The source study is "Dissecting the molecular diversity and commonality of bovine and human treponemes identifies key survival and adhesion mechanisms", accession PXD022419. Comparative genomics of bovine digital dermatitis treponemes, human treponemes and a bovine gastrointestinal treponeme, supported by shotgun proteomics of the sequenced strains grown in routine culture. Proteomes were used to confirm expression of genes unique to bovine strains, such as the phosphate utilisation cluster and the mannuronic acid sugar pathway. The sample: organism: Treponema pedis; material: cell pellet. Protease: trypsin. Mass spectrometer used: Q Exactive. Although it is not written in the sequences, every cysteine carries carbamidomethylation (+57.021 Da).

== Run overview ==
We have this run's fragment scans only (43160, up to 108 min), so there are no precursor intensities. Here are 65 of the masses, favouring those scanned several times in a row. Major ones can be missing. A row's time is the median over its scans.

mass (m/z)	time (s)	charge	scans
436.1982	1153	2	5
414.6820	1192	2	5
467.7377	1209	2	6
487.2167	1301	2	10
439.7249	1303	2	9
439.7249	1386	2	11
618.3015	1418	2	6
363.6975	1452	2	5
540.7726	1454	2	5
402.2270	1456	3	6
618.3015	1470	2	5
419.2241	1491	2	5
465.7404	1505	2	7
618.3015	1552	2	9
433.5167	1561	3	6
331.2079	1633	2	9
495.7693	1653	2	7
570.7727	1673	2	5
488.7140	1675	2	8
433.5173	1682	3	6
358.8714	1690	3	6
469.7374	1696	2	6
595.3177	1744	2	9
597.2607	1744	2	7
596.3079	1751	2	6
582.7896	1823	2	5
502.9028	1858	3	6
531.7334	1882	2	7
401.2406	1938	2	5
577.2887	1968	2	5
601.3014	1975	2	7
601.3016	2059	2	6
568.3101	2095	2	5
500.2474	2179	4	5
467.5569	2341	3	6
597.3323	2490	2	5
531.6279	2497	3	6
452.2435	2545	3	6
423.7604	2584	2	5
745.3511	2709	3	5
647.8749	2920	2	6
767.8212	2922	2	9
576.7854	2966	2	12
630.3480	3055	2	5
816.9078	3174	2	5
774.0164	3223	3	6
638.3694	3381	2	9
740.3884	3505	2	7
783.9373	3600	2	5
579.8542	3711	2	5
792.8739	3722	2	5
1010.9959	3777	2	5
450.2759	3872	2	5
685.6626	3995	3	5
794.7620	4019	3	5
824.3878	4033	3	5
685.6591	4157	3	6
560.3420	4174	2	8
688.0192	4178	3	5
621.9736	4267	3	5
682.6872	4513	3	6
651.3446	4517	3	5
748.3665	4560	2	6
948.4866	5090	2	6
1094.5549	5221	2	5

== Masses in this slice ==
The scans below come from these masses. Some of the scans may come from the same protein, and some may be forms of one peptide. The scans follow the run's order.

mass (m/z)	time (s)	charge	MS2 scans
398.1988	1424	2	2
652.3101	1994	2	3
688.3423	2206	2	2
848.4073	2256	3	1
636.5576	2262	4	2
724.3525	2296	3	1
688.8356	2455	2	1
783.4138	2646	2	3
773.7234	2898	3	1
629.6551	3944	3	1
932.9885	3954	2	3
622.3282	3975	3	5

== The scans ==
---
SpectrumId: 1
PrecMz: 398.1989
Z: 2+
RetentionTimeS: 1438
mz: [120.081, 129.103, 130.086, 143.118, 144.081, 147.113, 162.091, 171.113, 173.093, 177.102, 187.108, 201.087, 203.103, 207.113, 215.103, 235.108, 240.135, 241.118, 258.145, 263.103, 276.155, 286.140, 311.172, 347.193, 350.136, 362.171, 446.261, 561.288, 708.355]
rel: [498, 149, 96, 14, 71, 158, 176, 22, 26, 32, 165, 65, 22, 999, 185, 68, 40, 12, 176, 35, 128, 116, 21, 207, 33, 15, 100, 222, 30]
Fragment matches:
ion	m/z
y1	147.113
y2	276.155
y3	347.193
y4	446.261
y5	561.288
y6	708.355
b2	235.108
b3	350.136
y1-H2O	129.103
y1-NH3	130.086
y2-H2O	258.145
a2	207.113
internal VA-CO	143.118
internal VA	171.113
internal AE-CO	173.093
internal DV-CO	187.108
internal AE	201.087
internal DV	215.103
internal FD	263.103
internal DVA	286.140
internal FDV	362.171
imm(F)	120.081
Leading candidate: SFDVAEK (confidence 99%)

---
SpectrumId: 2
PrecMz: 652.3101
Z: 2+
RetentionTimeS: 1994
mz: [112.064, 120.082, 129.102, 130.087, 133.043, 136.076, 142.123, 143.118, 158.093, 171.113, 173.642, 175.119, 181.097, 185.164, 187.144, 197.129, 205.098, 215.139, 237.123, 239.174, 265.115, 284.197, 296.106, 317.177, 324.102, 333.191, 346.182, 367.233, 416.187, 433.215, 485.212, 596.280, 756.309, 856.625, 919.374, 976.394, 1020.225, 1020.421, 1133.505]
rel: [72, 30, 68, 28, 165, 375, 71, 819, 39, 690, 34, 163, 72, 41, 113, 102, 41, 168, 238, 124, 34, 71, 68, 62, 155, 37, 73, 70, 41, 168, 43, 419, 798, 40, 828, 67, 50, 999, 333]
Fragment matches:
ion	m/z
y1	175.119
y3	346.182
y4	433.215
y5	596.280
y6	756.309
y7	919.374
y8	1020.421
y9	1133.505
b2	171.113
b3	284.197
y1-NH3	158.093
y4-NH3	416.187
b4-H2O	367.233
a2	143.118
internal IT-CO	187.144
internal IT-H2O	197.129
internal IT	215.139
internal YC-CO	296.106
internal YC	324.102
imm(C(cam))	133.043
imm(Y)	136.076
Leading candidate: AVITYCYSGNR (confidence 99%)

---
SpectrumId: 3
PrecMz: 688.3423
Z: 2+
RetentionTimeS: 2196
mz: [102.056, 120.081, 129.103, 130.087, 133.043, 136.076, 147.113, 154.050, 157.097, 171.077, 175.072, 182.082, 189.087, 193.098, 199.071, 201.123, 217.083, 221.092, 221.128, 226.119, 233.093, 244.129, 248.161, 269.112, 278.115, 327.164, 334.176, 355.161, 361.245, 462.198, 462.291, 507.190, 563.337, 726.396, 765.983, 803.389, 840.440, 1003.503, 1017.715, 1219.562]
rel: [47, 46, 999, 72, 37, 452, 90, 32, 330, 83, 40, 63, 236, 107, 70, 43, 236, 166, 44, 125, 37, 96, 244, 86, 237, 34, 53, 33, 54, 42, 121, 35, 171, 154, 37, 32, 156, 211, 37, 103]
Fragment matches:
ion	m/z
y1	147.113
y2	248.161
y3	361.245
y4	462.291
y5	563.337
y6	726.396
y7	840.440
y8	1003.503
y10	1219.562
b2	157.097
b3	244.129
y1-NH3	130.087
b3-H2O	226.119
b4-H2O	355.161
a2	129.103
internal SE-CO	189.087
internal SE-H2O	199.071
internal SE	217.083
internal YN	278.115
imm(E)	102.056
imm(Y)	136.076
Leading candidate: GVSEYNYTTLTK (confidence 99%)

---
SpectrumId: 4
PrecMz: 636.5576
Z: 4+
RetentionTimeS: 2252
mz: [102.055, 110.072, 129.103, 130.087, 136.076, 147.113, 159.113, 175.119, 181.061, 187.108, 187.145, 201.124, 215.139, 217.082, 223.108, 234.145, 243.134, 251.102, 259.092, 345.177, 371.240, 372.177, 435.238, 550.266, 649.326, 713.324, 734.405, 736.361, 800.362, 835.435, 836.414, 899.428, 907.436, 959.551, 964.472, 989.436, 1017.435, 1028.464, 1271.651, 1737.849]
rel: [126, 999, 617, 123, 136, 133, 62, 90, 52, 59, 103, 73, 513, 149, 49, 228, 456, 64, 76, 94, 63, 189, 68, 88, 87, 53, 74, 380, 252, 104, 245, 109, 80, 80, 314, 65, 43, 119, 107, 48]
Fragment matches:
ion	m/z
y1	147.113
y2	234.145
y8	836.414
y9	907.436
b9	1017.435
y1-H2O	129.103
y1-NH3	130.087
a2	217.082
a3	345.177
a9	989.436
imm(E)	102.055
imm(H)	110.072
imm(Y)	136.076
Leading candidate: DEKDYTAGHLQGAIHASADTVESK (confidence 60%)

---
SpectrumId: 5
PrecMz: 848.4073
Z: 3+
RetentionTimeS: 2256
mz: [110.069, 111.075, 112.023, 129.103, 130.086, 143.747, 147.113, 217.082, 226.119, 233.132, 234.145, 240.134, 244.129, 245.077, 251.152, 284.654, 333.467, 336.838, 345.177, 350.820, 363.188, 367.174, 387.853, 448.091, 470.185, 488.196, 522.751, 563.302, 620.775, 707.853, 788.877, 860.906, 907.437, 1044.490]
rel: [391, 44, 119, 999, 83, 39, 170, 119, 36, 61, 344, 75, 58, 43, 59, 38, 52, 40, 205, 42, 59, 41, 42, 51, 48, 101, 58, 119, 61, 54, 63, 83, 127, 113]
Fragment matches:
ion	m/z
y1	147.113
y2	234.145
y3	363.188
y5	563.302
y9	907.437
y10	1044.490
y10++	522.751
b2	245.077
b4	488.196
y1-H2O	129.103
y1-NH3	130.086
b4-H2O	470.185
a2	217.082
a3	345.177
internal KD	244.129
internal HL	251.152
internal TAGH	367.174
imm(H)	110.069
Leading candidate: DEKDYTAGHLQGAIHASADTVESK (confidence 90%)

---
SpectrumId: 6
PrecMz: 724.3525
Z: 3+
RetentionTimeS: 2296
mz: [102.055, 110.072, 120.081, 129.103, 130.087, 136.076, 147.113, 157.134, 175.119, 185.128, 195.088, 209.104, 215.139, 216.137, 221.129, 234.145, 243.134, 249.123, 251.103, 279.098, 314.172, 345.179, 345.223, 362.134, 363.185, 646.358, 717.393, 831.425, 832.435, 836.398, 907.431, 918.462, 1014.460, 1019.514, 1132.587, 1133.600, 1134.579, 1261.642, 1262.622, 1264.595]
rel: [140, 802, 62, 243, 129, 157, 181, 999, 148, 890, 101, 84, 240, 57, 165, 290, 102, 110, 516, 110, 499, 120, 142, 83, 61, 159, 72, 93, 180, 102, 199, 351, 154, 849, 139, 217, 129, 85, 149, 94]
Relative to scan 5, the neutral mass is about 372.16 Da lighter. The peaks in common include scan 5's y1, y2, y3 and y9.
Fragment matches:
ion	m/z
y1	147.113
y2	234.145
y3	363.185
y8	836.398
y9	907.431
y16++	832.435
b2	279.098
b10	1014.460
b12	1264.595
y1-H2O	129.103
y1-NH3	130.087
y2-H2O	216.137
y3-H2O	345.179
y20-H2O++	1019.514
b3-H2O	362.134
a2	251.103
internal GH	195.088
internal HA	209.104
imm(E)	102.055
imm(H)	110.072
imm(Y)	136.076
Leading candidate: DYTAGHLQGAIHASADTVESK (confidence 90%)
Looks chimeric with: AIEITSNATAEGLR [z=2] - y1 175.119, b2 185.128, b3 314.172, y3 345.223, y7 717.393, y8 831.425, y9 918.462, y11 1132.587, y12 1261.642

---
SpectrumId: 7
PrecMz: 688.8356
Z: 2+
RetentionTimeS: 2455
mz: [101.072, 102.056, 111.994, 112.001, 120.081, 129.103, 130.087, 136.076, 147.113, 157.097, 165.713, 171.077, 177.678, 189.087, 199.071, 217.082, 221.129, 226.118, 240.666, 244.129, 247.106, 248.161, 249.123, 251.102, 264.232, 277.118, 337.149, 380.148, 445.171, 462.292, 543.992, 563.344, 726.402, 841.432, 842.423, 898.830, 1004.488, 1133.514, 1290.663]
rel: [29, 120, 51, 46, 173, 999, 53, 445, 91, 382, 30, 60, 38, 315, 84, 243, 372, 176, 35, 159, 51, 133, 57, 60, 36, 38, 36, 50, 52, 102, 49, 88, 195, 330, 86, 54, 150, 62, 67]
Against scan 3, the neutral mass is about 0.99 Da heavier. Shared peaks include that scan's b2, b3, y1, y2, y4, y5 and y6. Moved by the same mass: that scan's y7 to 841.432, y8 to 1004.488.
Fragment matches:
ion	m/z
y1	147.113
y2	248.161
y4	462.292
y5	563.344
y6	726.402
y7	841.432
y8	1004.488
b2	157.097
b3	244.129
y1-NH3	130.087
b3-H2O	226.118
a2	129.103
internal SE-CO	189.087
internal SE-H2O	199.071
internal SE	217.082
internal SEY	380.148
imm(E)	102.056
imm(Y)	136.076
Leading candidate: GVSEYN[+0.9840]YTTLTK (confidence 99%)

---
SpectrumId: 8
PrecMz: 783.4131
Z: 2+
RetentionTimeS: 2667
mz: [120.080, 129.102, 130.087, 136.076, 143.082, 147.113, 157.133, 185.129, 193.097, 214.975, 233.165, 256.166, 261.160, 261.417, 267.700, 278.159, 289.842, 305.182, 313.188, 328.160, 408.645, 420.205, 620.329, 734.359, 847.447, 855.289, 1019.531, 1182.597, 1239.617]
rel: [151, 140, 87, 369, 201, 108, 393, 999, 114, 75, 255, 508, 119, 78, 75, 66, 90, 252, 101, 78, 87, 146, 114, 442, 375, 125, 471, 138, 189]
Fragment matches:
ion	m/z
y1	147.113
y3	305.182
y4	420.205
y6	620.329
y7	734.359
y8	847.447
y10	1019.531
y11	1182.597
y12	1239.617
b2	185.129
b3	256.166
y1-H2O	129.102
y1-NH3	130.087
a2	157.133
internal AA	143.082
imm(Y)	136.076
Leading candidate: LAAAGYTAINSLDGTK (confidence 99%)

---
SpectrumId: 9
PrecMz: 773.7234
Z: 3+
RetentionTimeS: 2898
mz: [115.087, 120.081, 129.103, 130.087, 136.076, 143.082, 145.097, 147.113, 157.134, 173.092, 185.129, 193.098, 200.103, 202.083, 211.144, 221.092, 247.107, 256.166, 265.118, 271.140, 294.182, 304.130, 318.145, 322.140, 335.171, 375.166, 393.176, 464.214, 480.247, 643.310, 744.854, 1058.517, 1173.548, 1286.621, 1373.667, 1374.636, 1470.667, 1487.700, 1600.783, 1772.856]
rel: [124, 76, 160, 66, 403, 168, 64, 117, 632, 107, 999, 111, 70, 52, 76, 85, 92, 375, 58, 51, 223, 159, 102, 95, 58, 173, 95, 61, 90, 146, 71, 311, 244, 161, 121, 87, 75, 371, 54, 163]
Relative to scan 8, this peptide measures about 753.34 Da heavier. Shared peaks include scan 8's b2, b3 and y1. Shifted by that mass: scan 8's y3 to 1058.517 (y9 here), y4 to 1173.548 (y10 here), y6 to 1373.667 (y12 here), y7 to 1487.700 (y13 here), y8 to 1600.783 (y14 here).
Fragment matches:
ion	m/z
y1	147.113
y2	294.182
y4	480.247
y5	643.310
y9	1058.517
y10	1173.548
y11	1286.621
y12	1373.667
y13	1487.700
y14	1600.783
y16	1772.856
b2	185.129
b3	256.166
y1-H2O	129.103
y1-NH3	130.087
y13-NH3	1470.667
a2	157.134
internal AA-CO	115.087
internal AA	143.082
internal TA-CO	145.097
internal TA	173.092
internal GY-CO	193.098
internal AAG	200.103
internal NS	202.083
internal GY	221.092
internal YT-H2O	247.107
internal YT	265.118
internal AAAG	271.140
internal GYT-H2O	304.130
internal GYT	322.140
internal AGYT	393.176
imm(F)	120.081
imm(Y)	136.076
Leading candidate: LAAAGYTAINSLDGTKEYGEFK (confidence 99%)

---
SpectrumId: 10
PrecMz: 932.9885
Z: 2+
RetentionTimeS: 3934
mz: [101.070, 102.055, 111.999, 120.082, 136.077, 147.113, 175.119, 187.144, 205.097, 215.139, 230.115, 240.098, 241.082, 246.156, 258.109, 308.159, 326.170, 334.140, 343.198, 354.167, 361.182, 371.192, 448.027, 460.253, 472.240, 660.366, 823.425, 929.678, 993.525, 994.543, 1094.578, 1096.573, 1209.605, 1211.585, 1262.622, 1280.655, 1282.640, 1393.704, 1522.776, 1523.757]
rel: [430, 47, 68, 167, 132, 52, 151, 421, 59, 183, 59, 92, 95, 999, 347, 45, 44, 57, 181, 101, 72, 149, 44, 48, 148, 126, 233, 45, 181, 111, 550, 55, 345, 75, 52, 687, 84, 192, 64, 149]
Fragment matches:
ion	m/z
y1	175.119
y2	246.156
y3	361.182
y4	460.253
y6	660.366
y7	823.425
y9	993.525
y10	1094.578
y11	1209.605
y12	1280.655
y14	1522.776
b2	215.139
b3	343.198
b4	472.240
y12-H2O	1262.622
b3-NH3	326.170
a2	187.144
internal QE-CO	230.115
internal QE-H2O	240.098
internal QE	258.109
internal LQE	371.192
imm(Q)	101.070
imm(E)	102.055
imm(Y)	136.077
Leading candidate: TLQELADTGLYSIVDAR (confidence 99%)

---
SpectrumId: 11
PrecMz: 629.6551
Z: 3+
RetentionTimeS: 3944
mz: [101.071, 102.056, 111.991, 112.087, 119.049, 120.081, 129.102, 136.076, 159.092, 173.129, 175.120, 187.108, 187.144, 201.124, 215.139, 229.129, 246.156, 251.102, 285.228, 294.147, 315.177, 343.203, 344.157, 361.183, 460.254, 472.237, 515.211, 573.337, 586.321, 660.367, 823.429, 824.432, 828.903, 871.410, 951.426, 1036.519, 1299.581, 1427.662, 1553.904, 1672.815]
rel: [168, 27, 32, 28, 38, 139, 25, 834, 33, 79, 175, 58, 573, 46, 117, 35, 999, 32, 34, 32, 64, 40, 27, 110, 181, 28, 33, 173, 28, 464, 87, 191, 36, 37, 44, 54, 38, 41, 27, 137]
Relative to scan 10, this peptide measures about 21.98 Da heavier. Recurring here: that scan's b3, b4, y1, y2, y3, y4, y6 and y7.
Fragment matches:
ion	m/z
y1	175.120
y2	246.156
y3	361.183
y4	460.254
y5	573.337
y6	660.367
y7	823.429
y15	1672.815
b2	215.139
b3	343.203
b4	472.237
b9	951.426
y2-NH3	229.129
y3-NH3	344.157
a2	187.144
internal SI-CO	173.129
internal SI	201.124
internal YS	251.102
imm(Q)	101.071
imm(E)	102.056
imm(R-NH3)	112.087
imm(Y)	136.076
Leading candidate: TLQELADTGLYSIVDAR, carrying a sodium ion in place of a proton (+21.982 Da) at an undetermined site (confidence 90%)

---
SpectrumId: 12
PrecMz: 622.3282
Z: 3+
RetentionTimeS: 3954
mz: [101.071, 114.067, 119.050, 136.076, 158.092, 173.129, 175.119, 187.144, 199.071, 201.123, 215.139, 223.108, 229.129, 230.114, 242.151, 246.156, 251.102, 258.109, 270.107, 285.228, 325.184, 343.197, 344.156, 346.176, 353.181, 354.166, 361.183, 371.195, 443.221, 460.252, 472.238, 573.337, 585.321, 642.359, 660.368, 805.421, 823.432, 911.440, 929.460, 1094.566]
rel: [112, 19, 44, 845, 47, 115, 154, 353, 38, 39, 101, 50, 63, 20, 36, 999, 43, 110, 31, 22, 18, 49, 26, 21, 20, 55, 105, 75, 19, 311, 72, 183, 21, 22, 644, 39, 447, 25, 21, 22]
Same neutral mass as scan 10, in a different charge state and at about the same time. Recurring here: scan 10's b3, b4, y1, y2, y3, y4, y6 and y7.
Fragment matches:
ion	m/z
y1	175.119
y2	246.156
y3	361.183
y4	460.252
y5	573.337
y6	660.368
y7	823.432
b2	215.139
b3	343.197
b4	472.238
b5	585.321
b9	929.460
y1-NH3	158.092
y2-NH3	229.129
y3-NH3	344.156
y4-NH3	443.221
y6-H2O	642.359
y7-H2O	805.421
b3-H2O	325.184
b9-H2O	911.440
a2	187.144
internal SI-CO	173.129
internal SI	201.123
internal YS-CO	223.108
internal QE-CO	230.114
internal LQ	242.151
internal YS	251.102
internal QE	258.109
internal LQE-H2O	353.181
internal LQE	371.195
imm(Q)	101.071
imm(Y)	136.076
Leading candidate: TLQELADTGLYSIVDAR (confidence 99%)

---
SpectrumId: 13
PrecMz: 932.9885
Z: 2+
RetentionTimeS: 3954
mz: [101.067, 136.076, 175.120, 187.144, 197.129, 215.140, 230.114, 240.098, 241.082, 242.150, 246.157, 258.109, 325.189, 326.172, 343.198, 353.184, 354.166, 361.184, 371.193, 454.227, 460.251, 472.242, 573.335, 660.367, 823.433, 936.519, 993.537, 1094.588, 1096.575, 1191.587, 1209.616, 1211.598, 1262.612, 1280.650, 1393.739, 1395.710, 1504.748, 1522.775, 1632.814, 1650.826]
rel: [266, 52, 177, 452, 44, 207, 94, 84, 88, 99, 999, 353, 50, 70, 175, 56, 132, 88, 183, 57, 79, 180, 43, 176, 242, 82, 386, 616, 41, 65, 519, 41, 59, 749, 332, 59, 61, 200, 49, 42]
The same precursor as scan 10 and at about the same time. Recurring here: that scan's y4, y6, y7, y9, y10, y11, y12 and y14.
Fragment matches:
ion	m/z
y1	175.120
y2	246.157
y3	361.184
y4	460.251
y5	573.335
y6	660.367
y7	823.433
y8	936.519
y9	993.537
y10	1094.588
y11	1209.616
y12	1280.650
y13	1393.739
y14	1522.775
y15	1650.826
b2	215.140
b3	343.198
b4	472.242
y15-H2O	1632.814
b2-H2O	197.129
b3-H2O	325.189
b3-NH3	326.172
b4-H2O	454.227
a2	187.144
internal QE-CO	230.114
internal QE-H2O	240.098
internal LQ	242.150
internal QE	258.109
internal LQE-H2O	353.184
internal LQE	371.193
imm(Y)	136.076
Leading candidate: TLQELADTGLYSIVDAR (confidence 99%)

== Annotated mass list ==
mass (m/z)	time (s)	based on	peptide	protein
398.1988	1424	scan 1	SFDVAEK	Rhodanese-like protein (S6A497)
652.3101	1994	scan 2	AVITYCYSGNR	Rhodanese-like protein (S6A497)
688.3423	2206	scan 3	GVSEYNYTTLTK	Rhodanese-like protein (S6A497)
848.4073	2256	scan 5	DEKDYTAGHLQGAIHASADTVESK	Rhodanese-like protein (S6A497)
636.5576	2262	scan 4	DEKDYTAGHLQGAIHASADTVESK (uncertain)	Rhodanese-like protein (S6A497), if the peptide is right
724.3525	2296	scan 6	DYTAGHLQGAIHASADTVESK	Rhodanese-like protein (S6A497)
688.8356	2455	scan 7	GVSEYN[+0.9840]YTTLTK	Rhodanese-like protein (S6A497)
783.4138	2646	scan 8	LAAAGYTAINSLDGTK	Rhodanese-like protein (S6A497)
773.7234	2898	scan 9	LAAAGYTAINSLDGTKEYGEFK	Rhodanese-like protein (S6A497)
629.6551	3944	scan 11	TLQELADTGLYSIVDAR, carrying a sodium ion in place of a proton (+21.982 Da) at an undetermined site	Rhodanese-like protein (S6A497)
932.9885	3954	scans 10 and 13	TLQELADTGLYSIVDAR	Rhodanese-like protein (S6A497)
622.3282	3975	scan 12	TLQELADTGLYSIVDAR	Rhodanese-like protein (S6A497)

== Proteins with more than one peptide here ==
- Scans 1, 2, 3, 5, 6, 7, 8, 9, 10, 11, 12 and 13: 8 peptides of Rhodanese-like protein (TPE_1762, S6A497, Treponema pedis). These scans cover residues 91-102, 110-150 and 159-198 of its 201 residues. Scan 4 may belong here too.